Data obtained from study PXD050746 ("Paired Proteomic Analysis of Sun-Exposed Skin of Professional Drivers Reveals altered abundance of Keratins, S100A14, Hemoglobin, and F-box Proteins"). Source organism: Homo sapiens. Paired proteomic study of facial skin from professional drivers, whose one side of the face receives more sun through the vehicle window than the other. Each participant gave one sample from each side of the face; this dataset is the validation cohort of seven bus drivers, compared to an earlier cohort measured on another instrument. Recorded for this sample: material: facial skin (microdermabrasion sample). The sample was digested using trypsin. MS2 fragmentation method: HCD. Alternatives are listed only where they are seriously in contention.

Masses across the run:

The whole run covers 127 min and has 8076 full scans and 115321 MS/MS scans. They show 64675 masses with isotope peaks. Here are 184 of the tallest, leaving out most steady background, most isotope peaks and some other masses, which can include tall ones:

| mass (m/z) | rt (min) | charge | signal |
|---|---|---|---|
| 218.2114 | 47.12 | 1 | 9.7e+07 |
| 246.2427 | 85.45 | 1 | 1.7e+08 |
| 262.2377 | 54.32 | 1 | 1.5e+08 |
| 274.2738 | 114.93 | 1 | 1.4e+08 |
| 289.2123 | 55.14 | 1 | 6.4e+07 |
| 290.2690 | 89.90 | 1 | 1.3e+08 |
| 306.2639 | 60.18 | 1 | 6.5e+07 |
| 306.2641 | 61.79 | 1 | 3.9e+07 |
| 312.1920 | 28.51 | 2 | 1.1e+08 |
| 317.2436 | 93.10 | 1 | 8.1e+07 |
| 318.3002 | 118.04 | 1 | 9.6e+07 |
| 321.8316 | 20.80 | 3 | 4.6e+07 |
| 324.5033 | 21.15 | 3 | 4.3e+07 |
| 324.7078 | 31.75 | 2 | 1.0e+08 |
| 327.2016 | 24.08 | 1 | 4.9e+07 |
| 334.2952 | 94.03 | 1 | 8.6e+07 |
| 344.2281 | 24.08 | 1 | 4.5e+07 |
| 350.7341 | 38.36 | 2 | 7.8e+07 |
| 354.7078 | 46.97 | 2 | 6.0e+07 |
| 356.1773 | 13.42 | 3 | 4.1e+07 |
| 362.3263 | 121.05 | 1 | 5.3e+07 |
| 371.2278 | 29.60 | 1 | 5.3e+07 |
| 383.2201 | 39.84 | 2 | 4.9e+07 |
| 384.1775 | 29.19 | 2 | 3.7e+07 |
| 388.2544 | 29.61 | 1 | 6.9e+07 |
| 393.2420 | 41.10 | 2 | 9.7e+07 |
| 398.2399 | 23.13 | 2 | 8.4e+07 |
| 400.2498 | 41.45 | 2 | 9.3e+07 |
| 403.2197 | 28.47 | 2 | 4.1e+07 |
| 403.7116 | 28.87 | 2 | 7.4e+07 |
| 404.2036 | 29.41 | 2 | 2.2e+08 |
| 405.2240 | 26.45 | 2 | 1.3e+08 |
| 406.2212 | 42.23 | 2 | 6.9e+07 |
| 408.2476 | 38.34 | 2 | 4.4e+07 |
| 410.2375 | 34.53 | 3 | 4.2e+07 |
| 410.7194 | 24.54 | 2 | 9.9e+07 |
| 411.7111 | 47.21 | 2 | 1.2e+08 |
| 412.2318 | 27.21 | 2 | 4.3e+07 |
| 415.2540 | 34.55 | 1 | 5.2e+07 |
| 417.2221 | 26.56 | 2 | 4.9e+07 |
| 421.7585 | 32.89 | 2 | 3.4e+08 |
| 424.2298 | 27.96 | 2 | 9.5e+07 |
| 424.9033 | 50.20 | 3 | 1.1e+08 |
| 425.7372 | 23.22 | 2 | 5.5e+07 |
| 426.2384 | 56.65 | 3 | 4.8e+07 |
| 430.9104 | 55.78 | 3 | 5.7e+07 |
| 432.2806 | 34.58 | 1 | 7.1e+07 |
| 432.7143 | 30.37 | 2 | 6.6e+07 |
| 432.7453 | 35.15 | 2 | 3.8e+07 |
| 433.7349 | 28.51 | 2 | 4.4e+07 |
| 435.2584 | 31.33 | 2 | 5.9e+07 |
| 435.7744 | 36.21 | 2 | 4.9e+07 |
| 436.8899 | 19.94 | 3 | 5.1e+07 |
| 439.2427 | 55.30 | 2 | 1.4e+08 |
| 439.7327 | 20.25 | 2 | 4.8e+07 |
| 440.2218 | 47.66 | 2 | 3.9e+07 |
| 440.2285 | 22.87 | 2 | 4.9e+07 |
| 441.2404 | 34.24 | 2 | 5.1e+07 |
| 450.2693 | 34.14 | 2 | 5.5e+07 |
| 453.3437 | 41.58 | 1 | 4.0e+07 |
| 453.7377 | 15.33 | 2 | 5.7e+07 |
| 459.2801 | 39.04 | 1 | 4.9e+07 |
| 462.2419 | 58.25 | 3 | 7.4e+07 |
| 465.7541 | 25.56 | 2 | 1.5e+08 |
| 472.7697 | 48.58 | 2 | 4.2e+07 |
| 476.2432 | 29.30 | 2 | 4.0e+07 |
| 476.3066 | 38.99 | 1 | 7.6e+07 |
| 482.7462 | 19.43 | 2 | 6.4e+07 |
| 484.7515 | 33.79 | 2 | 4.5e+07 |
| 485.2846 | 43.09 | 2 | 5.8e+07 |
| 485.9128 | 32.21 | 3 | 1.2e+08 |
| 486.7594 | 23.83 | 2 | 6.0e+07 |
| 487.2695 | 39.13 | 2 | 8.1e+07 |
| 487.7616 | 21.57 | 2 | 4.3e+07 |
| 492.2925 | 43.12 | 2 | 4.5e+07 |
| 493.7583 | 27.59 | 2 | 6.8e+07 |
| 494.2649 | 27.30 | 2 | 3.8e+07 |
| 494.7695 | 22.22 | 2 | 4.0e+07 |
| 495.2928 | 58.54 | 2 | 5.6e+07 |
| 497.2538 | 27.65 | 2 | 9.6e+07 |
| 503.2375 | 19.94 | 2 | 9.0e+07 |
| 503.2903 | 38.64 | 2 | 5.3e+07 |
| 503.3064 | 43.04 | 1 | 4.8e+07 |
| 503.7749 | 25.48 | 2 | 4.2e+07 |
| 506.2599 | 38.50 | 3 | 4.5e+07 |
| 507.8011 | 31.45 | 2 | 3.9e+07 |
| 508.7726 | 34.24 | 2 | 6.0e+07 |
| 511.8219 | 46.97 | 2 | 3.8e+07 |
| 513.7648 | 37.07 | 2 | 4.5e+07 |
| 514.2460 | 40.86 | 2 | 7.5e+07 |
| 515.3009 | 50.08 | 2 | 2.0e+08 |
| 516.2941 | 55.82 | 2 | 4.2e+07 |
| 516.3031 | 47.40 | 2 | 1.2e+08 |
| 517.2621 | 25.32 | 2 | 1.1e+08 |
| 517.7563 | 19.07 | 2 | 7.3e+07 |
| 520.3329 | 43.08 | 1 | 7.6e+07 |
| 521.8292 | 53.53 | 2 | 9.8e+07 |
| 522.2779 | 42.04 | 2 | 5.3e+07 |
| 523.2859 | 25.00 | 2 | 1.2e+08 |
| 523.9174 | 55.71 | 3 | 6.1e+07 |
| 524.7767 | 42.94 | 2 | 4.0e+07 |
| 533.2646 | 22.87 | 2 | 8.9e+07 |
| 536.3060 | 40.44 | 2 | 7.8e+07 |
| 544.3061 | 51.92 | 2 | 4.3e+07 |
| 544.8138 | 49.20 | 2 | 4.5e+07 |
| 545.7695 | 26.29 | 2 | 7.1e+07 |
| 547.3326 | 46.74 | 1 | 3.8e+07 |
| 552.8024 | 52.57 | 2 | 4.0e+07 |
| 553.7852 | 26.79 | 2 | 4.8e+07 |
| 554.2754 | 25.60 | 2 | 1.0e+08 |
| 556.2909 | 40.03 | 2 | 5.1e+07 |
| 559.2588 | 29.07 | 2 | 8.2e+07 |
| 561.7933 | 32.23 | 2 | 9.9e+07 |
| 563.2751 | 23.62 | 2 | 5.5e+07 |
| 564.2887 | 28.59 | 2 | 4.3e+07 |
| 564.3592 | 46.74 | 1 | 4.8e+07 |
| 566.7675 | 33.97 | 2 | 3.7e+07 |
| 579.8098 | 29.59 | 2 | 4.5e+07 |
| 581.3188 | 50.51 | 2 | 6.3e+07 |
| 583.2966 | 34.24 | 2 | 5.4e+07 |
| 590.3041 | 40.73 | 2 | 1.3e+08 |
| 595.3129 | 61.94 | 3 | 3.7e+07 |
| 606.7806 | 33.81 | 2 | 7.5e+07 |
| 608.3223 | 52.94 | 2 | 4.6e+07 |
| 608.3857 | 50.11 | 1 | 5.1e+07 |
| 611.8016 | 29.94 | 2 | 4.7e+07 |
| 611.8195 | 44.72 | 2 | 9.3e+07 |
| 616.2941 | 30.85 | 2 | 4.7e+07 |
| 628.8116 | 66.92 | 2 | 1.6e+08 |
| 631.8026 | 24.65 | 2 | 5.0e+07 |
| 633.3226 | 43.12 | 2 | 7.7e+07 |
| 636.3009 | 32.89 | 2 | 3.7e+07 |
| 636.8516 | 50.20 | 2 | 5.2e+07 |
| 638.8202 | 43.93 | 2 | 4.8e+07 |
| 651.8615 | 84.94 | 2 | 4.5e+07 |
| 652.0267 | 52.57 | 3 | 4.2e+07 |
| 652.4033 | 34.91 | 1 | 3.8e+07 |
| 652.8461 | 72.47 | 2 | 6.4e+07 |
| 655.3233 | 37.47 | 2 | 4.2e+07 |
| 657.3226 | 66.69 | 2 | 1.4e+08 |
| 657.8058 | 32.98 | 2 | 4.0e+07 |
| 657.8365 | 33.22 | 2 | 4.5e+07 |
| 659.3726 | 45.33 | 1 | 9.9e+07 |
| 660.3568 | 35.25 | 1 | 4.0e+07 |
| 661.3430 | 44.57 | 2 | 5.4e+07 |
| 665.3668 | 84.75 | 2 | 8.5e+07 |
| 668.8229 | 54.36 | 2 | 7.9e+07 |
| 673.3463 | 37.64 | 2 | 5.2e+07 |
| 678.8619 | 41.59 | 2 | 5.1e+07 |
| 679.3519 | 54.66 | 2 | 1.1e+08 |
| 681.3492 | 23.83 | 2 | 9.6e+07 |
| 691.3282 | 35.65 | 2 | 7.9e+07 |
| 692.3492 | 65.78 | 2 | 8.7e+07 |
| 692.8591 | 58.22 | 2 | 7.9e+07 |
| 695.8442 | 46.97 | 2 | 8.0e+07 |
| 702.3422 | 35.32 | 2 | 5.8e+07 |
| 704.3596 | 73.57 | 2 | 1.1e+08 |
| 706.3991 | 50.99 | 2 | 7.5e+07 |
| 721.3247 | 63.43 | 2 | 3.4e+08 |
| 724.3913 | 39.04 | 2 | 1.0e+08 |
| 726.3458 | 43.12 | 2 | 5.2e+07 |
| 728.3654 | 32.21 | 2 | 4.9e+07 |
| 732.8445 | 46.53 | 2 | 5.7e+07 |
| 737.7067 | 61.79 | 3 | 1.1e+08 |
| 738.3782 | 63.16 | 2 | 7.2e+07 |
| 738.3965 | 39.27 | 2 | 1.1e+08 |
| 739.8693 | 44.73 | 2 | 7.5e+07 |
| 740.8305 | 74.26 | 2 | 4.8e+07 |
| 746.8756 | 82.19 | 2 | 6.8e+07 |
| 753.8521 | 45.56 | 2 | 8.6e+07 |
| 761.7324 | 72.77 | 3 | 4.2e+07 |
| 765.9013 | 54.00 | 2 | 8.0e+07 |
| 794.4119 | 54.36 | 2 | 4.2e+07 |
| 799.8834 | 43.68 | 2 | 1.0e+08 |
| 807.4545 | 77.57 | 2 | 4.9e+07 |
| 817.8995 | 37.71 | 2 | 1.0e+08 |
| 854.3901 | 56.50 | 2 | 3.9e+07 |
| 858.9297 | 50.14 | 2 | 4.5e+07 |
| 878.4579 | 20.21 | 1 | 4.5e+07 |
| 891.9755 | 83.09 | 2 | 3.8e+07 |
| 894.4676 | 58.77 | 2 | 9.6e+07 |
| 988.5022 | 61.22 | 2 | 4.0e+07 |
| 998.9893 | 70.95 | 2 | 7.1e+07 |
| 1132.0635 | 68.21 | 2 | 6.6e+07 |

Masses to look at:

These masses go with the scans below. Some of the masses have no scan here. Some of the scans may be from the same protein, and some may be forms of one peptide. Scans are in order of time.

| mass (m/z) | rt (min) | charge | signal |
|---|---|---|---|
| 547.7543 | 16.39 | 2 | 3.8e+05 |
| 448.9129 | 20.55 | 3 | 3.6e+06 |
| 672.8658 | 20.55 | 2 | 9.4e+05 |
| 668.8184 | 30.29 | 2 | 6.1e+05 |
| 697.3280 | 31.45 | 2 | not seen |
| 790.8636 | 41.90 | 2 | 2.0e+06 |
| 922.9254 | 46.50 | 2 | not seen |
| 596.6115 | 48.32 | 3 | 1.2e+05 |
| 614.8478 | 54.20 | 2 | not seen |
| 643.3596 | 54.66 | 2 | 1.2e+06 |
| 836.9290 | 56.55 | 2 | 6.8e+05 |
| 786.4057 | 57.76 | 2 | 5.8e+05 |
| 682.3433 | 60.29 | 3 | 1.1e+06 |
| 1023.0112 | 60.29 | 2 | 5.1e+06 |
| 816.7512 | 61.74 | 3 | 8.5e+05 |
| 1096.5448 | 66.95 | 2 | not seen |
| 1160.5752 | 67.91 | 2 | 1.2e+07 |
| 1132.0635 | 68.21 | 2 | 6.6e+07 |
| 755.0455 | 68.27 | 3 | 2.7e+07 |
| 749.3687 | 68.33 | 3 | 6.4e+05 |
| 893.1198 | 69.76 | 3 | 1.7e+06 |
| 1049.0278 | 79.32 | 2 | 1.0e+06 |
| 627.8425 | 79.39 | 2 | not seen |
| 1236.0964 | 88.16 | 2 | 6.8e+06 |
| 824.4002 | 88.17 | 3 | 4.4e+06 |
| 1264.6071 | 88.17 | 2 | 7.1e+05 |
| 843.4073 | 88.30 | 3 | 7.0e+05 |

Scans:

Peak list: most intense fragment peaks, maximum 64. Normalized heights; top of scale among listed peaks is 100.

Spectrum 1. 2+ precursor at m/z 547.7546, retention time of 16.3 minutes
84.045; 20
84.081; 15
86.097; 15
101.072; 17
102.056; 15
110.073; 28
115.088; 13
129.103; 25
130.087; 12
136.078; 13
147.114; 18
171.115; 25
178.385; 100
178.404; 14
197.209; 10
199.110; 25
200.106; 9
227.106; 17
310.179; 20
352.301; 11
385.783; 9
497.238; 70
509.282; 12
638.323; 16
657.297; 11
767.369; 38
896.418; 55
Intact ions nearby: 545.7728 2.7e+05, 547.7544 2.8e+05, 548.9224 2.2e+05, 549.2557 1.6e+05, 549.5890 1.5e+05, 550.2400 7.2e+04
Ion assignments: 147.114 [y1+ +K]; 310.179 [y2+ +Y]; 509.282 [y4+ +AQ]; 638.323 [y5+ +E]; 767.369 [y6+ +E]; 896.418 [y7+ +E]; 497.238 [y8++ +P]; 199.110 [b2+ +TP]; 129.103 [y1-H2O+]; 130.087 [y1-NH3+]; 171.115 [a2+]; 84.045 [E-H2O immonium]; 84.081 [K-NH3 immonium]; 101.072 [Q immonium]; 102.056 [E immonium]; 136.078 [Y immonium]
Best hit: TPEEEAQYK
Est. probability: 99%
From: Calmodulin-like protein 5 (CALML5, Q9NZT1)

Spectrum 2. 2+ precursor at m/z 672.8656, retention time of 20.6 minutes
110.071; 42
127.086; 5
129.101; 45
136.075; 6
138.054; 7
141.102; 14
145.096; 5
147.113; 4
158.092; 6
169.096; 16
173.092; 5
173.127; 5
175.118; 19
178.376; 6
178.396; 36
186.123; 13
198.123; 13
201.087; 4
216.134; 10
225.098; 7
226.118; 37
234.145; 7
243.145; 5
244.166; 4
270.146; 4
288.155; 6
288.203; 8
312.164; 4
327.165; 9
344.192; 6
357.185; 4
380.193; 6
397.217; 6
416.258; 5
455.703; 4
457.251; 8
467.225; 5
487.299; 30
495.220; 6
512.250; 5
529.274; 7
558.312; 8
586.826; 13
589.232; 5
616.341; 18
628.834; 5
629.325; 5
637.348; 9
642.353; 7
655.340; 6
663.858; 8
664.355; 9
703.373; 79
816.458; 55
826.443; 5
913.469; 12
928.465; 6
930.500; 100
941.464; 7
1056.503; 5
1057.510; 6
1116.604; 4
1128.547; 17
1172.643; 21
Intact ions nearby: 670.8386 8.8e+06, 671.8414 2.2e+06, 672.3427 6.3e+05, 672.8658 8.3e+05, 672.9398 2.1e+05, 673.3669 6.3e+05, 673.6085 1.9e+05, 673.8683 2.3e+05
Ion assignments: 175.118 [y1+ +R]; 288.203 [y2+ +L]; 416.258 [y3+ +Q]; 487.299 [y4+ +A]; 616.341 [y5+ +E]; 703.373 [y6+ +S]; 816.458 [y7+ +L]; 930.500 [y8+ +N]; 558.312 [y9++ +K[+57.0215]]; 1172.643 [y10+ +G]; 586.826 [y10++]; 637.348 [y11++ +T]; 173.092 [b2+ +AT]; 529.274 [b5+ +GK[+57.0215]N]; 642.353 [b6+ +L]; 158.092 [y1-NH3+]; 913.469 [y8-NH3+]; 628.834 [y11-NH3++]; 397.217 [b4-H2O+]; 512.250 [b5-NH3+]; 145.096 [a2+]; 663.858 [p-H2O++]; 664.355 [p-NH3++]; 201.087 [internal EA]; 243.145 [internal GK[+57.0215]]; 344.192 [internal TGK[+57.0215]]
Best hit: ATGK[+57.0215]NLSEAQLR
Est. probability: 90%
From: Calmodulin-like protein 5 (CALML5, Q9NZT1)

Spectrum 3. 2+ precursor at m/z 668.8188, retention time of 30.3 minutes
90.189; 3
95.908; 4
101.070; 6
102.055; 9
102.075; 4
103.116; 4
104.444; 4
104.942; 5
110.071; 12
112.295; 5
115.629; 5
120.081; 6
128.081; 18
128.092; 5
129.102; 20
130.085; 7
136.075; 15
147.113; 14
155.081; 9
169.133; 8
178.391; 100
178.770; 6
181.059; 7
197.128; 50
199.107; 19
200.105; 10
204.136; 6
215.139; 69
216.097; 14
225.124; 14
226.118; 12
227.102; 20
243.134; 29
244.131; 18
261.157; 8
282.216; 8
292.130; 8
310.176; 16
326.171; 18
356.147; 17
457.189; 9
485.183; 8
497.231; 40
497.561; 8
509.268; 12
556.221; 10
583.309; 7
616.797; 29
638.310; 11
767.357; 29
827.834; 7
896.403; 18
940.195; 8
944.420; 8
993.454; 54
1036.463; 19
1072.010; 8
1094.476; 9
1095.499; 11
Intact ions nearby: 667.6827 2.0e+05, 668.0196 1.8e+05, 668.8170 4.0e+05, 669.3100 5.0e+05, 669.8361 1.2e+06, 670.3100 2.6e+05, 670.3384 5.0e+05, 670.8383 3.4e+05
Relative to scan 1, this peptide measures about 242.13 Da heavier. Shared peaks include scan 1's y1+, y2+, y5+, y6+, y7+ and y8++.
Ion assignments: 147.113 [y1+ +K]; 310.176 [y2+ +Y]; 509.268 [y4+ +AQ]; 638.310 [y5+ +E]; 767.357 [y6+ +E]; 896.403 [y7+ +E]; 993.454 [y8+ +P]; 497.231 [y8++]; 243.134 [b2+ +EL]; 129.102 [y1-H2O+]; 130.085 [y1-NH3+]; 225.124 [b2-H2O+]; 326.171 [b3-H2O+]; 102.055 [a1+]; 215.139 [a2+]; 356.147 [internal PEE]; 556.221 [internal PEEEA]; 101.070 [Q immonium]; 136.075 [Y immonium]
Best hit: ELTPEEEAQYK
Est. probability: 99%
From: Calmodulin-like protein 5 (CALML5, Q9NZT1)

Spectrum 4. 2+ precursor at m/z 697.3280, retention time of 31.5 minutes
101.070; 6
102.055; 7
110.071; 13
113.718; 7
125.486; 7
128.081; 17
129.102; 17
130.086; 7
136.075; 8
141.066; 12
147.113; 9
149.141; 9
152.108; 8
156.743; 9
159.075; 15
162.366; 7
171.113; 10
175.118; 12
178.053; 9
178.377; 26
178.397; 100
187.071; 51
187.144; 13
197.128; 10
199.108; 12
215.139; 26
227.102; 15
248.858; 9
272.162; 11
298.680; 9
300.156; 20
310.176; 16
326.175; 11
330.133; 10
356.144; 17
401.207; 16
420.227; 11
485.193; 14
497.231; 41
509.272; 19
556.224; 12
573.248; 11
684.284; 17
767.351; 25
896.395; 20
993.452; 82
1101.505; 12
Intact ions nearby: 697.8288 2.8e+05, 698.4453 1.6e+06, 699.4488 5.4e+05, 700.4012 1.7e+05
Relative to scan 3, this peptide measures about 57.02 Da heavier. Shared peaks include that scan's y1+, y2+, y4+, y6+, y7+, y8+ and y8++. Shifted by that mass: that scan's b2+ to 300.156 (b3+ here).
Ion assignments: 147.113 [y1+ +K]; 310.176 [y2+ +Y]; 509.272 [y4+ +AQ]; 767.351 [y6+ +EE]; 896.395 [y7+ +E]; 993.452 [y8+ +P]; 497.231 [y8++]; 187.071 [b2+ +GE]; 300.156 [b3+ +L]; 401.207 [b4+ +T]; 129.102 [y1-H2O+]; 130.086 [y1-NH3+]; 420.227 [y3-H2O+]; 159.075 [a2+]; 272.162 [a3+]; 171.113 [internal TP-CO]; 187.144 [internal LT-CO]; 197.128 [internal LT-H2O]; 199.108 [internal TP]; 215.139 [internal LT]; 227.102 [internal PE]; 330.133 [internal EEA]; 356.144 [internal PEE]; 556.224 [internal PEEEA]; 684.284 [internal PEEEAQ]; 101.070 [Q immonium]; 102.055 [E immonium]; 136.075 [Y immonium]
Best hit: GELTPEEEAQYK
Est. probability: 99%
From: Calmodulin-like protein 5 (CALML5, Q9NZT1)

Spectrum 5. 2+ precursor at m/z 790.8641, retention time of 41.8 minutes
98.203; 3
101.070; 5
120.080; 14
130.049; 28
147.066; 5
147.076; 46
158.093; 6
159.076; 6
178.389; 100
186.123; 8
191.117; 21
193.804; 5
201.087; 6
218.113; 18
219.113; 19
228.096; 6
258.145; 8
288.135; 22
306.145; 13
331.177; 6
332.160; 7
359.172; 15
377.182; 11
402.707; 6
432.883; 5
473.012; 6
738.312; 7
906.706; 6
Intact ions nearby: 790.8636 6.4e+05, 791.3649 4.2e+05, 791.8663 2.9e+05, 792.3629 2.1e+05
Ion assignments: 147.076 [y1+ +Q]; 218.113 [y2+ +A]; 332.160 [y3+ +N]; 219.113 [b2+ +AF]; 306.145 [b3+ +S]; 377.182 [b4+ +A]; 130.049 [y1-NH3+]; 201.087 [y2-NH3+]; 288.135 [b3-H2O+]; 359.172 [b4-H2O+]; 191.117 [a2+]; 159.076 [internal SA]; 258.145 [internal SAV]; 101.070 [Q immonium]; 120.080 [F immonium]
Best hit: AFSAVDTDGNGTINAQ
Est. probability: 90%
From: Calmodulin-like protein 5 (CALML5, Q9NZT1)

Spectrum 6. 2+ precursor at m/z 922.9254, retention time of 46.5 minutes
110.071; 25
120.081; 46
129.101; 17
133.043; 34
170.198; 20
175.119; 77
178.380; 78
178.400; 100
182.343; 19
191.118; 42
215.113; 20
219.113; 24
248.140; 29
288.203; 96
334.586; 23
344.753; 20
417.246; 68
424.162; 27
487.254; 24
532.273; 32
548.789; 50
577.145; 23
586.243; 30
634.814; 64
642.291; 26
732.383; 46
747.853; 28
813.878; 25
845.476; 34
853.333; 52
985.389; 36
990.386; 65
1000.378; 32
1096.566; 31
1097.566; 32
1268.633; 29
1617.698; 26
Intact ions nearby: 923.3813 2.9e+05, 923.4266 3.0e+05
Ion assignments: 175.119 [y1+ +R]; 288.203 [y2+ +L]; 417.246 [y3+ +E]; 532.273 [y4+ +D]; 732.383 [y6+ +TV]; 845.476 [y7+ +I]; 1096.566 [y9+ +GH[+57.0215]]; 548.789 [y9++]; 1268.633 [y11+ +GD]; 634.814 [y11++]; 813.878 [y14++ +DQD]; 219.113 [b2+ +AF]; 1000.378 [b9+]; 747.853 [y13-NH3++]; 191.118 [a2+]; 110.071 [H immonium]; 120.081 [F immonium]; 1097.566 [y9+ M+1]
Best hit: AFDQDGDGH[+57.0215]ITVDELR
Est. probability: 75%
Also possible: another sequence or form (prob. 25%)
From: Calmodulin-like protein 5 (CALML5, Q9NZT1), if the peptide is right

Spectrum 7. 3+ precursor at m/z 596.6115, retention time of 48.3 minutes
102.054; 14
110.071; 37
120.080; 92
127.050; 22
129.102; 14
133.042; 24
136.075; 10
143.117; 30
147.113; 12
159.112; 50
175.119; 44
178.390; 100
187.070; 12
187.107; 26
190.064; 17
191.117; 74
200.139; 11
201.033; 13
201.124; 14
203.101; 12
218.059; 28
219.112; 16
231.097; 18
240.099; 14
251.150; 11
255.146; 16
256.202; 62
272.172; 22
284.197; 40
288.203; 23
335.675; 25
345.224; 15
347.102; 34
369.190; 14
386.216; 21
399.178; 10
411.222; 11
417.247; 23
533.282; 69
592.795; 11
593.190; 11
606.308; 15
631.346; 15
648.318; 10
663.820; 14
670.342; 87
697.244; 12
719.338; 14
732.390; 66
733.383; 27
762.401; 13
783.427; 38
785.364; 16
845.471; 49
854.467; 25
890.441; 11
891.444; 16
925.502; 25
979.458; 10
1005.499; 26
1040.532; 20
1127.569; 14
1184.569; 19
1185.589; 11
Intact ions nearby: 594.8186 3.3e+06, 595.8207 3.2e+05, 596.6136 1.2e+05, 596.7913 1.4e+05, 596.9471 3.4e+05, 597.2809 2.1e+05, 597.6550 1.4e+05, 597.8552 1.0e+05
Ion assignments: 175.119 [y1+ +R]; 288.203 [y2+ +L]; 417.247 [y3+ +E]; 631.346 [y5+ +VD]; 732.390 [y6+ +T]; 845.471 [y7+ +I]; 606.308 [y11++]; 663.820 [y12++ +D]; 785.364 [y14++ +DQ]; 219.112 [b2+ +AF]; 719.338 [y13-NH3++]; 191.117 [a2+]; 102.054 [E immonium]; 110.071 [H immonium]; 120.080 [F immonium]
Best hit: AFDQDGDGHITVDELR
Est. probability: 99%
From: Calmodulin-like protein 5 (CALML5, Q9NZT1)

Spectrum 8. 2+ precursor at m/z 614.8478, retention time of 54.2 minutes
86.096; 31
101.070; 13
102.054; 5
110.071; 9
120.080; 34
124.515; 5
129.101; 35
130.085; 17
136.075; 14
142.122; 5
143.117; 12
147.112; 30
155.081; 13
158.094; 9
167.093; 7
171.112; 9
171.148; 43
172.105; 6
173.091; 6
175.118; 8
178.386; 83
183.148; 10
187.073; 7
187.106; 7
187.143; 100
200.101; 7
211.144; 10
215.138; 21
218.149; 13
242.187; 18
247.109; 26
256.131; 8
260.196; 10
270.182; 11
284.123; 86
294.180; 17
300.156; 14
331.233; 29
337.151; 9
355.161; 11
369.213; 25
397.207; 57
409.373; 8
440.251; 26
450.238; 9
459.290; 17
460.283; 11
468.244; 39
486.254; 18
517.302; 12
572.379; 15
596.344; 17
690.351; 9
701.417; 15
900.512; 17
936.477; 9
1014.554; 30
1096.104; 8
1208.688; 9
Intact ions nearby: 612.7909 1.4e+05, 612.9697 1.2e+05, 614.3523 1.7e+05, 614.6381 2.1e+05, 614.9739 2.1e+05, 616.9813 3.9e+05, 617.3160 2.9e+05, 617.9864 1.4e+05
Ion assignments: 147.112 [y1+ +K]; 260.196 [y2+ +L]; 331.233 [y3+ +A]; 459.290 [y5+ +GA]; 572.379 [y6+ +L]; 701.417 [y7+ +E]; 900.512 [y9+ +AQ]; 1014.554 [y10+ +N]; 215.138 [b2+ +TI]; 129.101 [y1-H2O+]; 130.085 [y1-NH3+]; 242.187 [y2-H2O+]; 187.143 [a2+]; 200.101 [internal GAA]; 300.156 [internal ELG]; 86.096 [L/I immonium]; 101.070 [Q immonium]; 102.054 [E immonium]
Best hit: TINAQELGAALK
Est. probability: 99%
From: Calmodulin-like protein 5 (CALML5, Q9NZT1)

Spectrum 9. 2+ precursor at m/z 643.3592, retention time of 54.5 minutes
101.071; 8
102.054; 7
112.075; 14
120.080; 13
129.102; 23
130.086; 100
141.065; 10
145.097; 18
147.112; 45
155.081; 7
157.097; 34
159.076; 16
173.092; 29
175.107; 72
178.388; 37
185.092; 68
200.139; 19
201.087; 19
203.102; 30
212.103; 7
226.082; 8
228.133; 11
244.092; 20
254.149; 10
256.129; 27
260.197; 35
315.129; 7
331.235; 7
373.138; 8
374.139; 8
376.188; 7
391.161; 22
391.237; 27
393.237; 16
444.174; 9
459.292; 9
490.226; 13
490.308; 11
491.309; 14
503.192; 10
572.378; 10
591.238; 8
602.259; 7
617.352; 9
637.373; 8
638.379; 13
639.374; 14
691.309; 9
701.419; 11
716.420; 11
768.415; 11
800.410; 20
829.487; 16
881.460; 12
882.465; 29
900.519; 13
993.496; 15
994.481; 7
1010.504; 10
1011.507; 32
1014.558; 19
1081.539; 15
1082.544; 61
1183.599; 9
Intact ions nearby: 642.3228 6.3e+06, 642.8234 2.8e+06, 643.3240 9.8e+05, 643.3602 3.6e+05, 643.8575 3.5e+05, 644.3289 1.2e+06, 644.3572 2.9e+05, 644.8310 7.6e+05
Against scan 8, this peptide measures about 57.02 Da heavier. Recurring here: that scan's y1+, y2+, y3+, y5+, y6+, y7+, y9+ and y10+.
Ion assignments: 147.112 [y1+ +K]; 260.197 [y2+ +L]; 331.235 [y3+ +A]; 459.292 [y5+ +GA]; 572.378 [y6+ +L]; 701.419 [y7+ +E]; 829.487 [y8+ +Q]; 900.519 [y9+ +A]; 1014.558 [y10+ +N]; 159.076 [b2+ +GT]; 129.102 [y1-H2O+]; 130.086 [y1-NH3+]; 141.065 [b2-H2O+]; 254.149 [b3-H2O+]; 101.071 [Q immonium]; 102.054 [E immonium]
Best hit: GTINAQELGAALK
Est. probability: 99%
From: Calmodulin-like protein 5 (CALML5, Q9NZT1)

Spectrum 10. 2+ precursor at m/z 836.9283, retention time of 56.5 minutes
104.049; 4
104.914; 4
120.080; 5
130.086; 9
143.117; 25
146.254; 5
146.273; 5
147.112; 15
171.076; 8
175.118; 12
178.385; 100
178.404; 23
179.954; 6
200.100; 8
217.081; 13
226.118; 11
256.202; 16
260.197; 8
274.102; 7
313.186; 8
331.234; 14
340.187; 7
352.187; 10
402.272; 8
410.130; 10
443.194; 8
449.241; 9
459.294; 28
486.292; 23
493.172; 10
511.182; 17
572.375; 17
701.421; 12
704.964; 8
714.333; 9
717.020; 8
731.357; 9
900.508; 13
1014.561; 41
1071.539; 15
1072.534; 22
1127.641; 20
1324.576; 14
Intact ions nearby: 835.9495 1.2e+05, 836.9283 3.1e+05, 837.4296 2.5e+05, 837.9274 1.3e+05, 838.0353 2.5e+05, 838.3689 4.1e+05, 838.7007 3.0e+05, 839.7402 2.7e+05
Compared with scan 9, the neutral mass is about 387.14 Da heavier. Recurring here: that scan's y1+, y2+, y3+, y5+, y6+, y7+, y9+ and y10+.
Ion assignments: 147.112 [y1+ +K]; 260.197 [y2+ +L]; 331.234 [y3+ +A]; 402.272 [y4+ +A]; 459.294 [y5+ +G]; 572.375 [y6+ +L]; 701.421 [y7+ +E]; 900.508 [y9+ +AQ]; 1014.561 [y10+ +N]; 1127.641 [y11+ +I]; 217.081 [b2+ +TD]; 274.102 [b3+ +G]; 130.086 [y1-NH3+]; 313.186 [internal LGAA]
Best hit: TDGNGTINAQELGAALK
Est. probability: 99%
From: Calmodulin-like protein 5 (CALML5, Q9NZT1)

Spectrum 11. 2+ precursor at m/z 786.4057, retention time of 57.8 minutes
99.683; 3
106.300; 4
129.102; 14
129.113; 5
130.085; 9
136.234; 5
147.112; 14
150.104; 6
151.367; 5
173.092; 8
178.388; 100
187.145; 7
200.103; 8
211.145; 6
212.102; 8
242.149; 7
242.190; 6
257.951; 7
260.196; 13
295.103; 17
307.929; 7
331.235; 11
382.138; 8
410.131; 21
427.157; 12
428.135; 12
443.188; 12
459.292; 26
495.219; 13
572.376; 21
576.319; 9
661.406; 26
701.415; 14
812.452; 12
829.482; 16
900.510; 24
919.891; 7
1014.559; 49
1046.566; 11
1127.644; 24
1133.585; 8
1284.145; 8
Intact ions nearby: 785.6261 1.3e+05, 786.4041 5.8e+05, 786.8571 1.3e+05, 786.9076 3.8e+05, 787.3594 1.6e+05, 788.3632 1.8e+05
Relative to scan 10, the neutral mass is about 101.05 Da lighter. Recurring here: that scan's y2+, y3+, y5+, y6+, y7+, y9+, y10+ and y11+.
Ion assignments: 147.112 [y1+ +K]; 260.196 [y2+ +L]; 331.235 [y3+ +A]; 459.292 [y5+ +GA]; 572.376 [y6+ +L]; 701.415 [y7+ +E]; 829.482 [y8+ +Q]; 900.510 [y9+ +A]; 1014.559 [y10+ +N]; 1127.644 [y11+ +I]; 129.102 [y1-H2O+]; 130.085 [y1-NH3+]; 812.452 [y8-NH3+]; 427.157 [b5-H2O+]; 428.135 [b5-NH3+]; 200.103 [internal AQ]; 242.149 [internal LGA]; 443.188 [internal NAQE]
Best hit: DGNGTINAQELGAALK
Est. probability: 99%
From: Calmodulin-like protein 5 (CALML5, Q9NZT1)

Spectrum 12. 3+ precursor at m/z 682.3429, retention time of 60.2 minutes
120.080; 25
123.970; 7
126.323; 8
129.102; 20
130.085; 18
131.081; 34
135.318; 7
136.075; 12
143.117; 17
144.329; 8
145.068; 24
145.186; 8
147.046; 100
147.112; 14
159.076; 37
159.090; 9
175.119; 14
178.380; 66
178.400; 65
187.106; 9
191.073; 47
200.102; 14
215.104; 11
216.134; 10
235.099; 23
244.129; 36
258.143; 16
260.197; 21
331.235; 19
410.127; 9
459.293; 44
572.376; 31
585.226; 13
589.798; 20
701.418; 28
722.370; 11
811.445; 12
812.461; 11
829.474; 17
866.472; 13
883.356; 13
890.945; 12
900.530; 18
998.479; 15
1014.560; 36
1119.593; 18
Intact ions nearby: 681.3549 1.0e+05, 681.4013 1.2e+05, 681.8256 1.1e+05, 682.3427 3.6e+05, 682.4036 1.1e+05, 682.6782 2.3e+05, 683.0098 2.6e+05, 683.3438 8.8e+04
Against scan 10, the neutral mass is about 372.16 Da heavier. The peaks in common include that scan's y1+, y2+, y3+, y5+, y6+, y7+ and y10+.
Ion assignments: 147.112 [y1+ +K]; 260.197 [y2+ +L]; 331.235 [y3+ +A]; 459.293 [y5+ +GA]; 572.376 [y6+ +L]; 701.418 [y7+ +E]; 829.474 [y8+ +Q]; 1014.560 [y10+ +NA]; 159.076 [b2+ +SA]; 258.143 [b3+ +V]; 129.102 [y1-H2O+]; 130.085 [y1-NH3+]; 812.461 [y8-NH3+]; 131.081 [a2+]; 200.102 [internal GAA]
Best hit: SAVDTDGNGTINAQELGAALK
Est. probability: 99%
From: Calmodulin-like protein 5 (CALML5, Q9NZT1)

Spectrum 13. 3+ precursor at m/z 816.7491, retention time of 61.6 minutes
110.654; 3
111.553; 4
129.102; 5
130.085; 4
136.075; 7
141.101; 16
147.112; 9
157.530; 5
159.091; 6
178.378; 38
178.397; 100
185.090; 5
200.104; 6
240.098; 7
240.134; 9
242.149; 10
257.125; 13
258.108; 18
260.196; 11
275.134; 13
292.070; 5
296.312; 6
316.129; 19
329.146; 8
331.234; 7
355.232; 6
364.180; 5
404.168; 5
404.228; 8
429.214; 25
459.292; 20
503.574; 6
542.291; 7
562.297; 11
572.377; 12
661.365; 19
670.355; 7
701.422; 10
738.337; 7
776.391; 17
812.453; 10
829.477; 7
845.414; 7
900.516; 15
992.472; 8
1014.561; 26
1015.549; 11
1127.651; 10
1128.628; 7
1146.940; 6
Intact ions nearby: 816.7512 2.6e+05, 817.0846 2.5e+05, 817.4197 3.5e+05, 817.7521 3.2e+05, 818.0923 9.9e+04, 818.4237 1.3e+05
Relative to scan 12, this peptide measures about 403.22 Da heavier. The peaks in common include that scan's y1+, y2+, y3+, y5+, y6+, y7+, y8+ and y10+. Shifted by that mass: scan 12's b2+ to 562.297 (b5+ here), b3+ to 661.365 (b6+ here).
Ion assignments: 147.112 [y1+ +K]; 260.196 [y2+ +L]; 331.234 [y3+ +A]; 459.292 [y5+ +GA]; 572.377 [y6+ +L]; 701.422 [y7+ +E]; 829.477 [y8+ +Q]; 900.516 [y9+ +A]; 1014.561 [y10+ +N]; 1127.651 [y11+ +I]; 404.228 [b3+ +[+57.0215]-KAF]; 562.297 [b5+ +SA]; 661.365 [b6+ +V]; 776.391 [b7+ +D]; 992.472 [b9+ +TD]; 129.102 [y1-H2O+]; 130.085 [y1-NH3+]; 812.453 [y8-NH3+]; 240.134 [b2-NH3+]; 200.104 [internal GAA]; 242.149 [internal LGA]; 329.146 [internal AQE]
Best hit: [+57.0215]-KAFSAVDTDGNGTINAQELGAALK
Est. probability: 70%
Also possible: another sequence or form (prob. 30%)
From: Calmodulin-like protein 5 (CALML5, Q9NZT1), if the peptide is right

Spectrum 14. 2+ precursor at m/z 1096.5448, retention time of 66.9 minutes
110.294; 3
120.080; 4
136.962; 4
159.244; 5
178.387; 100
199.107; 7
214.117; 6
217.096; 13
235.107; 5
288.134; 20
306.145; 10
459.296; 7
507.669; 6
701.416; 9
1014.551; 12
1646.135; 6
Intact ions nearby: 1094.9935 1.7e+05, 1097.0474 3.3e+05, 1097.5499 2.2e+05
Compared with scan 12, the neutral mass is about 147.07 Da heavier. Recurring here: scan 12's y5+, y7+ and y10+. Shifted by that mass: scan 12's b2+ to 306.145 (b3+ here).
Ion assignments: 459.296 [y5+]; 701.416 [y7+ +EL]; 1014.551 [y10+ +NAQ]; 235.107 [b2+ +FS]; 306.145 [b3+ +A]; 217.096 [b2-H2O+]; 288.134 [b3-H2O+]; 120.080 [F immonium]
Best hit: FSAVDTDGNGTINAQELGAALK
Est. probability: 60%
Also possible: another sequence or form (prob. 40%)
From: Calmodulin-like protein 5 (CALML5, Q9NZT1), if the peptide is right

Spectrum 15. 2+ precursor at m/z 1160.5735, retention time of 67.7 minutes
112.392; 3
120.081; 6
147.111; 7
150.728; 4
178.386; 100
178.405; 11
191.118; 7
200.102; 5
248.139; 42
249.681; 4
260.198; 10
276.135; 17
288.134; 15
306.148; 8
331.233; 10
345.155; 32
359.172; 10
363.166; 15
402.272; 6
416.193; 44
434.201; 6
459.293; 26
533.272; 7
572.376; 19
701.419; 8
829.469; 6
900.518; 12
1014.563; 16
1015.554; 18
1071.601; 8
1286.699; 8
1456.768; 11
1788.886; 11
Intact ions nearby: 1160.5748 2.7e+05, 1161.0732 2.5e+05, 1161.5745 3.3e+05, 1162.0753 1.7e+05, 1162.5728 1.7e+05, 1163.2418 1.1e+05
Against scan 12, the neutral mass is about 275.13 Da heavier. The peaks in common include scan 12's y1+, y2+, y3+, y5+, y6+, y7+, y8+ and y10+. Shifted by that mass: that scan's b2+ to 434.201 (b4+ here), b3+ to 533.272 (b5+ here).
Ion assignments: 147.111 [y1+ +K]; 260.198 [y2+ +L]; 331.233 [y3+ +A]; 402.272 [y4+ +A]; 459.293 [y5+ +G]; 572.376 [y6+ +L]; 701.419 [y7+ +E]; 829.469 [y8+ +Q]; 900.518 [y9+ +A]; 1014.563 [y10+ +N]; 1456.768 [y15+]; 276.135 [b2+ +[+57.0215]-AF]; 363.166 [b3+ +S]; 434.201 [b4+ +A]; 533.272 [b5+ +V]; 345.155 [b3-H2O+]; 416.193 [b4-H2O+]; 248.139 [a2+]; 200.102 [internal AQ]; 120.081 [F immonium]
Best hit: [+57.0215]-AFSAVDTDGNGTINAQELGAALK
Est. probability: 75%
Also possible: another sequence or form (prob. 25%)
From: Calmodulin-like protein 5 (CALML5, Q9NZT1), if the peptide is right

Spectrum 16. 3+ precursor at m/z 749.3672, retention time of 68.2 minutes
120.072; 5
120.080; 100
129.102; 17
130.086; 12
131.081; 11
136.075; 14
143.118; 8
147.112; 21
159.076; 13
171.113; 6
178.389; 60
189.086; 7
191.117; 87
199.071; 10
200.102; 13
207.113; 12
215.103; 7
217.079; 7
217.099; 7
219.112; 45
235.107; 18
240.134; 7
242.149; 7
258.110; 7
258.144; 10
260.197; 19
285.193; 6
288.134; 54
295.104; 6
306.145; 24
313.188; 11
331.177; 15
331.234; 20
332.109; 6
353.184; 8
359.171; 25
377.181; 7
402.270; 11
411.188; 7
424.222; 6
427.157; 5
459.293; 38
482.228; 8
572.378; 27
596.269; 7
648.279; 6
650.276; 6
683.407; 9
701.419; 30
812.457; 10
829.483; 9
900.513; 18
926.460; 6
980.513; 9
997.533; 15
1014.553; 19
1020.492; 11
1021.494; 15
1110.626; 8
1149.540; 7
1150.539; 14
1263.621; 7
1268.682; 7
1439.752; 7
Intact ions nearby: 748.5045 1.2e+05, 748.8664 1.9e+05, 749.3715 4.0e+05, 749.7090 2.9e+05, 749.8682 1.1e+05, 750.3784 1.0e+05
Compared with scan 12, the neutral mass is about 201.07 Da heavier. Shared peaks include scan 12's y1+, y2+, y3+, y5+, y6+, y7+ and y8+.
Ion assignments: 147.112 [y1+ +K]; 260.197 [y2+ +L]; 331.234 [y3+ +A]; 402.270 [y4+ +A]; 459.293 [y5+ +G]; 572.378 [y6+ +L]; 701.419 [y7+ +E]; 829.483 [y8+ +Q]; 900.513 [y9+ +A]; 997.533 [y10+ +N[-17.0265]]; 1110.626 [y11+ +I]; 1268.682 [y13+ +GT]; 1439.752 [y15+ +GN]; 219.112 [b2+ +AF]; 306.145 [b3+ +S]; 377.181 [b4+ +A]; 129.102 [y1-H2O+]; 130.086 [y1-NH3+]; 683.407 [y7-H2O+]; 812.457 [y8-NH3+]; 980.513 [y10-NH3+]; 926.460 [y19-H2O++]; 288.134 [b3-H2O+]; 359.171 [b4-H2O+]; 191.117 [a2+]; 131.081 [internal SA-CO]; 143.118 [internal AV-CO]; 159.076 [internal SA]; 171.113 [internal AV]; 200.102 [internal AQ]; 207.113 [internal FS-CO]; 215.103 [internal VD]; 217.099 [internal FS-H2O]; 235.107 [internal FS]; 240.134 [internal SAV-H2O]; 242.149 [internal LGA]; 258.110 [internal QE]; 258.144 [internal SAV]; 313.188 [internal LGAA]; 332.109 [internal DTD]; 120.080 [F immonium]
Best hit: AFSAVDTDGNGTIN[-17.0265]AQELGAALK
Est. probability: 60%
Also possible: AFSAVDTDGN[-17.0265]GTINAQELGAALK (prob. 10%); another sequence or form (prob. 30%)
These differ only in where the modification sits.
From: Calmodulin-like protein 5 (CALML5, Q9NZT1), if the peptide is right

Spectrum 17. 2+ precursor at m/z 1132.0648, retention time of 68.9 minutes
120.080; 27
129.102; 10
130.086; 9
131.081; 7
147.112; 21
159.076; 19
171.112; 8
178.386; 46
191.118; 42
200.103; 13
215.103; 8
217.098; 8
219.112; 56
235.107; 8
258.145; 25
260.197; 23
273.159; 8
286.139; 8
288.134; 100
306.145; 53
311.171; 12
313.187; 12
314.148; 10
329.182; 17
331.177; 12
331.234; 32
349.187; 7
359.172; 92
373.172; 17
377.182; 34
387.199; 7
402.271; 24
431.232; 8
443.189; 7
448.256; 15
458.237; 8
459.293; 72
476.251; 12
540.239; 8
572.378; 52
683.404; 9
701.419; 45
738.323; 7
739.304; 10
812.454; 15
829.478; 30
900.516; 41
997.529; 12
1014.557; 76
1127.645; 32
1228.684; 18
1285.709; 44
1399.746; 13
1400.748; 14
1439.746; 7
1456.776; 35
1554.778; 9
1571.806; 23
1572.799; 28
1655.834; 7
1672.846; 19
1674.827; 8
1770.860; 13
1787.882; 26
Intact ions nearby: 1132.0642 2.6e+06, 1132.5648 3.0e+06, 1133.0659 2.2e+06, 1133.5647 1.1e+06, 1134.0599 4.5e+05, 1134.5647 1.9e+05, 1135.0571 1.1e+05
Against scan 12, this peptide measures about 218.11 Da heavier. The peaks in common include scan 12's y1+, y2+, y3+, y5+, y6+, y7+, y8+ and y10+. Shifted by that mass: scan 12's b2+ to 377.182 (b4+ here), b3+ to 476.251 (b5+ here).
Ion assignments: 147.112 [y1+ +K]; 260.197 [y2+ +L]; 331.234 [y3+ +A]; 402.271 [y4+ +A]; 459.293 [y5+ +G]; 572.378 [y6+ +L]; 701.419 [y7+ +E]; 829.478 [y8+ +Q]; 900.516 [y9+ +A]; 1014.557 [y10+ +N]; 1127.645 [y11+ +I]; 1228.684 [y12+ +T]; 1285.709 [y13+ +G]; 1399.746 [y14+ +N]; 1456.776 [y15+ +G]; 1571.806 [y16+ +D]; 1672.846 [y17+ +T]; 1787.882 [y18+ +D]; 219.112 [b2+ +AF]; 306.145 [b3+ +S]; 377.182 [b4+ +A]; 476.251 [b5+ +V]; 129.102 [y1-H2O+]; 130.086 [y1-NH3+]; 683.404 [y7-H2O+]; 812.454 [y8-NH3+]; 997.529 [y10-NH3+]; 1439.746 [y15-NH3+]; 1554.778 [y16-NH3+]; 1655.834 [y17-NH3+]; 1770.860 [y18-NH3+]; 288.134 [b3-H2O+]; 359.172 [b4-H2O+]; 458.237 [b5-H2O+]; 191.118 [a2+]; 349.187 [a4+]; 448.256 [a5+]; 131.081 [internal SA-CO]; 159.076 [internal SA]; 171.112 [internal AV]; 200.103 [internal AQ]; 215.103 [internal VD]; 217.098 [internal FS-H2O]; 235.107 [internal FS]; 258.145 [internal SAV]; 286.139 [internal AVD]; 311.171 [internal TIN-H2O]; 313.187 [internal LGAA]; 314.148 [internal NAQ]; 329.182 [internal TIN]; 373.172 [internal SAVD]; 443.189 [internal NAQE]; 120.080 [F immonium]; 1400.748 [y14+ M+1]; 1572.799 [y16+ M+1]
Best hit: AFSAVDTDGNGTINAQELGAALK
Est. probability: 99%
From: Calmodulin-like protein 5 (CALML5, Q9NZT1)

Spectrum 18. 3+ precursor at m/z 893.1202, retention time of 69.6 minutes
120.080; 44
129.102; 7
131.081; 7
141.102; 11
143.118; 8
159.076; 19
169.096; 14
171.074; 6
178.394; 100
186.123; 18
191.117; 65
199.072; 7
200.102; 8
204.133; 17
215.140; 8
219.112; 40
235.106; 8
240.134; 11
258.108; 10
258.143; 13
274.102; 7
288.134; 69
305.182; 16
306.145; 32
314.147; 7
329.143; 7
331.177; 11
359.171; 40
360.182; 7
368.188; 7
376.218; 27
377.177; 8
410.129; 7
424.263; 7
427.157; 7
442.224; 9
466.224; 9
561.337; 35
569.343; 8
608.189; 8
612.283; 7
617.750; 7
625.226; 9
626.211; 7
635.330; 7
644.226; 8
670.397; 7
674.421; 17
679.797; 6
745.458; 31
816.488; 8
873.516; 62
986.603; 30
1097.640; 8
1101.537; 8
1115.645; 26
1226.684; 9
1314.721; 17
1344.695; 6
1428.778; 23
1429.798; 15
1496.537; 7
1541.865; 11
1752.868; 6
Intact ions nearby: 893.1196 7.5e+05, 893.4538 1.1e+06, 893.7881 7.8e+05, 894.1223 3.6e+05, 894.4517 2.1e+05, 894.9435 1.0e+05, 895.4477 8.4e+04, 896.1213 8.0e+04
Relative to scan 17, the neutral mass is about 414.22 Da heavier. Recurring here: that scan's b2+, b3+ and b4+. Shifted by that mass: that scan's y1+ to 561.337 (y5+ here), y2+ to 674.421 (y6+ here), y3+ to 745.458 (y7+ here), y4+ to 816.488 (y8+ here), y5+ to 873.516 (y9+ here).
Ion assignments: 204.133 [y2+ +GK]; 305.182 [y3+ +T]; 376.218 [y4+ +A]; 561.337 [y5+ +K[+57.0215]]; 674.421 [y6+ +L]; 745.458 [y7+ +A]; 816.488 [y8+ +A]; 873.516 [y9+ +G]; 986.603 [y10+ +L]; 1115.645 [y11+ +E]; 1314.721 [y13+ +AQ]; 1428.778 [y14+ +N]; 1541.865 [y15+ +I]; 1101.537 [y22++]; 219.112 [b2+ +AF]; 306.145 [b3+ +S]; 377.177 [b4+ +A]; 129.102 [y1-H2O+]; 186.123 [y2-H2O+]; 1097.640 [y11-H2O+]; 1226.684 [y12-NH3+]; 288.134 [b3-H2O+]; 359.171 [b4-H2O+]; 191.117 [a2+]; 131.081 [internal SA-CO]; 159.076 [internal SA]; 200.102 [internal AQ]; 215.140 [internal TI]; 235.106 [internal FS]; 240.134 [internal SAV-H2O]; 258.108 [internal QE]; 258.143 [internal SAV]; 274.102 [internal TDG]; 314.147 [internal NAQ]; 329.143 [internal AQE]; 120.080 [F immonium]
Best hit: AFSAVDTDGNGTINAQELGAALK[+57.0215]ATGK
Est. probability: 90%
From: Calmodulin-like protein 5 (CALML5, Q9NZT1)

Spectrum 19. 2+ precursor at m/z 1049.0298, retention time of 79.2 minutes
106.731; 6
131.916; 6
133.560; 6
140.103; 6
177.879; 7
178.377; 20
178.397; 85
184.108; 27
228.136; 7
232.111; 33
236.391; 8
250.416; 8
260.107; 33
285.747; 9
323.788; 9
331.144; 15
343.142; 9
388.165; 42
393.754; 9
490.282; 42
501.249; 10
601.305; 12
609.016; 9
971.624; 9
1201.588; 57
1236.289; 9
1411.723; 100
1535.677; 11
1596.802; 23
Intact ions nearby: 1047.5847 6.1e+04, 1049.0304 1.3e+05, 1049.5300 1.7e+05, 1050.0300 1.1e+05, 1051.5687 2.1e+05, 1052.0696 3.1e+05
Ion assignments: 490.282 [y4+]; 1201.588 [y10+]; 601.305 [y10++]; 1411.723 [y12+ +PL]; 1596.802 [y14+ +GQ]; 260.107 [b2+ +[+57.0215]-AM]; 331.144 [b3+ +A]; 388.165 [b4+ +G]; 501.249 [b5+ +L]; 232.111 [a2+]; 228.136 [internal GLG]
Best hit: [+57.0215]-AMAGLGQPLPQEELDAMIR
Est. probability: 40%
Also possible: another sequence or form (prob. 60%)
From: Calmodulin-like protein 5 (CALML5, Q9NZT1), if the peptide is right

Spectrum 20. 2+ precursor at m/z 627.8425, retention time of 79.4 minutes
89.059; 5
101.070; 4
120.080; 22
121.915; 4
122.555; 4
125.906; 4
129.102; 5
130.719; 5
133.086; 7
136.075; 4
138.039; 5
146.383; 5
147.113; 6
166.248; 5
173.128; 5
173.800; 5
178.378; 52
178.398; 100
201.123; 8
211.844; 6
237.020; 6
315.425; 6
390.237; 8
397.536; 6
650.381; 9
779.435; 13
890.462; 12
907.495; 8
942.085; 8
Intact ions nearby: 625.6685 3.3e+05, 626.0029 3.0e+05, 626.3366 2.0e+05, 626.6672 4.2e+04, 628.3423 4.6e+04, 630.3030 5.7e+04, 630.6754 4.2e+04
Ion assignments: 147.113 [y1+ +K]; 390.237 [y4+ +TAA]; 650.381 [y6+ +FL]; 779.435 [y7+ +E]; 907.495 [y8+ +Q]; 201.123 [b2+ +IS]; 129.102 [y1-H2O+]; 890.462 [y8-NH3+]; 173.128 [a2+]; 101.070 [Q immonium]; 120.080 [F immonium]
Best hit: ISFQEFLTAAK
Est. probability: 99%
From: Calmodulin-like protein 5 (CALML5, Q9NZT1)

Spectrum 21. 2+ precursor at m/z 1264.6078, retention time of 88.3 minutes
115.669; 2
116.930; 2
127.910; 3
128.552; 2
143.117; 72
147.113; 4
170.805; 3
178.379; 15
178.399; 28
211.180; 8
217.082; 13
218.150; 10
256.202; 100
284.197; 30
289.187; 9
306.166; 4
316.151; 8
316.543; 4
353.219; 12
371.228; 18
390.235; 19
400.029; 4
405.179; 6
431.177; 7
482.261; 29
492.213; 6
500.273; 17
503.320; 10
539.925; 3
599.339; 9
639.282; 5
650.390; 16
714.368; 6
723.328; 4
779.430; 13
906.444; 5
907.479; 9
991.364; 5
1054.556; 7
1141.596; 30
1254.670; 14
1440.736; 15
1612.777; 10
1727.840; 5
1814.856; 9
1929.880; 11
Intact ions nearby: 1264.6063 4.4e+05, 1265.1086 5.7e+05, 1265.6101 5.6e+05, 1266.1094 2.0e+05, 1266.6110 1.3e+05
Against scan 20, the neutral mass is about 1273.53 Da heavier. Recurring here: scan 20's y1+, y4+, y6+, y7+ and y8+.
Ion assignments: 147.113 [y1+ +K]; 218.150 [y2+ +A]; 289.187 [y3+ +A]; 390.235 [y4+ +T]; 503.320 [y5+ +L]; 650.390 [y6+ +F]; 779.430 [y7+ +E]; 907.479 [y8+ +Q]; 1054.556 [y9+ +F]; 1141.596 [y10+ +S]; 1254.670 [y11+ +I]; 1440.736 [y13+ +GE]; 1612.777 [y15+ +GD]; 1814.856 [y17+ +SD]; 1929.880 [y18+ +D]; 284.197 [b2+ +[+57.0215]-LI]; 371.228 [b3+ +S]; 500.273 [b4+ +E]; 599.339 [b5+ +V]; 714.368 [b6+ +D]; 353.219 [b3-H2O+]; 482.261 [b4-H2O+]; 143.117 [a1+]; 256.202 [a2+]; 217.082 [internal SE]; 316.151 [internal SEV]; 405.179 [internal FQE]; 431.177 [internal SEVD]; 492.213 [internal SFQE]
Best hit: [+57.0215]-LISEVDSDGDGEISFQEFLTAAK
Est. probability: 70%
Also possible: another sequence or form (prob. 30%)
From: Calmodulin-like protein 5 (CALML5, Q9NZT1), if the peptide is right

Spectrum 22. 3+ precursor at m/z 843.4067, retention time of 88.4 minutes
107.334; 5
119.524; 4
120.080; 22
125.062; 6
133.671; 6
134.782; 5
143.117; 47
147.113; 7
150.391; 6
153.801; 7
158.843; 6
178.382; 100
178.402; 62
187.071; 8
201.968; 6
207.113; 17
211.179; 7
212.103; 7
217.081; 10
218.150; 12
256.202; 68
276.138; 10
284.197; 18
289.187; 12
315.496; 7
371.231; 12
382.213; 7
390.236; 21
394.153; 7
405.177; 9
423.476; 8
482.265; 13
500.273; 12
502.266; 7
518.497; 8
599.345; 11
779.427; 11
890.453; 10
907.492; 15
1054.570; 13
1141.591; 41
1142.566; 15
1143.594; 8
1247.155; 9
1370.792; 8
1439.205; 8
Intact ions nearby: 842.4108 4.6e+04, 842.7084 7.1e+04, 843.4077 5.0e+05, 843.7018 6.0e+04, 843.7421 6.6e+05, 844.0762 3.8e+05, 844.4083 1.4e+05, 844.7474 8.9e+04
Against scan 20, the neutral mass is about 1273.53 Da heavier. Shared peaks include scan 20's y1+, y4+, y7+ and y8+.
Ion assignments: 147.113 [y1+ +K]; 218.150 [y2+ +A]; 289.187 [y3+ +A]; 390.236 [y4+ +T]; 779.427 [y7+ +EFL]; 907.492 [y8+ +Q]; 1054.570 [y9+ +F]; 1141.591 [y10+ +S]; 284.197 [b2+ +[+57.0215]-LI]; 371.231 [b3+ +S]; 500.273 [b4+ +E]; 599.345 [b5+ +V]; 890.453 [y8-NH3+]; 482.265 [b4-H2O+]; 143.117 [a1+]; 256.202 [a2+]; 187.071 [internal GE]; 217.081 [internal SE]; 405.177 [internal FQE]; 120.080 [F immonium]
Best hit: [+57.0215]-LISEVDSDGDGEISFQEFLTAAK
Est. probability: 75%
Also possible: another sequence or form (prob. 25%)
From: Calmodulin-like protein 5 (CALML5, Q9NZT1), if the peptide is right

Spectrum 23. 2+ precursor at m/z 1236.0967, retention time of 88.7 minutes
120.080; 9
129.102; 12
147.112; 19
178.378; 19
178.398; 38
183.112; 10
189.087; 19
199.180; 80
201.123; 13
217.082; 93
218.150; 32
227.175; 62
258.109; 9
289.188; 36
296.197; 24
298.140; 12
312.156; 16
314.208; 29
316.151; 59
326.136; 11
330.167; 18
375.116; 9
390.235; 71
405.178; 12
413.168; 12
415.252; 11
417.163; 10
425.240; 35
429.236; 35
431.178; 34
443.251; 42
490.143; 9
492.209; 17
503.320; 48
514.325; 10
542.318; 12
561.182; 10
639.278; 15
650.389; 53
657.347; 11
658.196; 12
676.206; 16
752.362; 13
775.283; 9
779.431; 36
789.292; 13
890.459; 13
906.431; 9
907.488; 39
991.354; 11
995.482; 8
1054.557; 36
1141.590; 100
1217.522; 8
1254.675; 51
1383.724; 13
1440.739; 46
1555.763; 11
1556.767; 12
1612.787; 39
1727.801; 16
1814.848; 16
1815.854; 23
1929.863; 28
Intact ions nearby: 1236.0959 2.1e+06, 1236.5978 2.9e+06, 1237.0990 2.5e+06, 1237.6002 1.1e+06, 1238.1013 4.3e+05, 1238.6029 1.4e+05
Against scan 20, this peptide measures about 1216.51 Da heavier. Recurring here: that scan's y1+, y4+, y6+, y7+ and y8+.
Ion assignments: 147.112 [y1+ +K]; 218.150 [y2+ +A]; 289.188 [y3+ +A]; 390.235 [y4+ +T]; 503.320 [y5+ +L]; 650.389 [y6+ +F]; 779.431 [y7+ +E]; 907.488 [y8+ +Q]; 1054.557 [y9+ +F]; 1141.590 [y10+ +S]; 1254.675 [y11+ +I]; 1383.724 [y12+ +E]; 1440.739 [y13+ +G]; 1555.763 [y14+ +D]; 1612.787 [y15+ +G]; 1727.801 [y16+ +D]; 1814.848 [y17+ +S]; 1929.863 [y18+ +D]; 227.175 [b2+ +LI]; 314.208 [b3+ +S]; 443.251 [b4+ +E]; 542.318 [b5+ +V]; 657.347 [b6+ +D]; 1217.522 [b12+]; 129.102 [y1-H2O+]; 201.123 [y2-NH3+]; 890.459 [y8-NH3+]; 296.197 [b3-H2O+]; 425.240 [b4-H2O+]; 199.180 [a2+]; 514.325 [a5+]; 189.087 [internal SE-CO]; 217.082 [internal SE]; 258.109 [internal QE]; 298.140 [internal SEV-H2O]; 312.156 [internal ISE-H2O]; 316.151 [internal SEV]; 330.167 [internal ISE]; 375.116 [internal DSDG]; 405.178 [internal FQE]; 417.163 [internal VDSD]; 429.236 [internal ISEV]; 431.178 [internal SEVD]; 492.209 [internal SFQE]; 120.080 [F immonium]; 1556.767 [y14+ M+1]; 1815.854 [y17+ M+1]
Best hit: LISEVDSDGDGEISFQEFLTAAK
Est. probability: 99%
From: Calmodulin-like protein 5 (CALML5, Q9NZT1)

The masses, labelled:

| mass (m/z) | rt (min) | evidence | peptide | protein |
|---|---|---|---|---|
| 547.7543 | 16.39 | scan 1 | TPEEEAQYK | CALML5 |
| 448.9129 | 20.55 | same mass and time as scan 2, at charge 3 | ATGK[+57.0215]NLSEAQLR | CALML5 |
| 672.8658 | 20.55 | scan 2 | ATGK[+57.0215]NLSEAQLR | CALML5 |
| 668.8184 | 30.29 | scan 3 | ELTPEEEAQYK | CALML5 |
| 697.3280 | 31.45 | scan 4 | GELTPEEEAQYK | CALML5 |
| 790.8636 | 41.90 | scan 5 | AFSAVDTDGNGTINAQ | CALML5 |
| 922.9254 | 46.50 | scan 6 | AFDQDGDGH[+57.0215]ITVDELR (uncertain) | CALML5, if the peptide is right |
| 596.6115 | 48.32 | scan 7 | AFDQDGDGHITVDELR | CALML5 |
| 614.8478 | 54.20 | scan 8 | TINAQELGAALK | CALML5 |
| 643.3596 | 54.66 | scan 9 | GTINAQELGAALK | CALML5 |
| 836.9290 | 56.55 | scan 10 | TDGNGTINAQELGAALK | CALML5 |
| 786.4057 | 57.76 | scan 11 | DGNGTINAQELGAALK | CALML5 |
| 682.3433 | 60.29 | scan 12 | SAVDTDGNGTINAQELGAALK | CALML5 |
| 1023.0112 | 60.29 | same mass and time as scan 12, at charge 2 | SAVDTDGNGTINAQELGAALK | CALML5 |
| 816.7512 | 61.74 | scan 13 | [+57.0215]-KAFSAVDTDGNGTINAQELGAALK (uncertain) | CALML5, if the peptide is right |
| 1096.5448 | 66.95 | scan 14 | FSAVDTDGNGTINAQELGAALK (uncertain) | CALML5, if the peptide is right |
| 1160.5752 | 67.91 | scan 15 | [+57.0215]-AFSAVDTDGNGTINAQELGAALK (uncertain) | CALML5, if the peptide is right |
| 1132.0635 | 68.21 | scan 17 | AFSAVDTDGNGTINAQELGAALK | CALML5 |
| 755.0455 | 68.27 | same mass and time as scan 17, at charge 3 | AFSAVDTDGNGTINAQELGAALK | CALML5 |
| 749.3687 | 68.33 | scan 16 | AFSAVDTDGNGTIN[-17.0265]AQELGAALK (uncertain) | CALML5, if the peptide is right |
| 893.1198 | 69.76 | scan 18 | AFSAVDTDGNGTINAQELGAALK[+57.0215]ATGK | CALML5 |
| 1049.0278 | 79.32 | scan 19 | [+57.0215]-AMAGLGQPLPQEELDAMIR (only a guess) | CALML5, if the peptide is right |
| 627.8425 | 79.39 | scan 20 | ISFQEFLTAAK | CALML5 |
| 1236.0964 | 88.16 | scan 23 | LISEVDSDGDGEISFQEFLTAAK | CALML5 |
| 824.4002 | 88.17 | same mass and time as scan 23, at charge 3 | LISEVDSDGDGEISFQEFLTAAK | CALML5 |
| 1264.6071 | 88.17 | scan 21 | [+57.0215]-LISEVDSDGDGEISFQEFLTAAK (uncertain) | CALML5, if the peptide is right |
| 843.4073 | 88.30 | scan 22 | [+57.0215]-LISEVDSDGDGEISFQEFLTAAK (uncertain) | CALML5, if the peptide is right |

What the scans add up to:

- Scans 1, 2, 3, 4, 5, 7, 8, 9, 10, 11, 12, 17, 18, 20 and 23: 15 peptides of Calmodulin-like protein 5 (CALML5, Q9NZT1). These scans cover residues 3-14, 16-50, 52-74 and 89-104 of its 146 residues. Scans 6, 13, 14, 15, 16, 19, 21 and 22 may belong here too.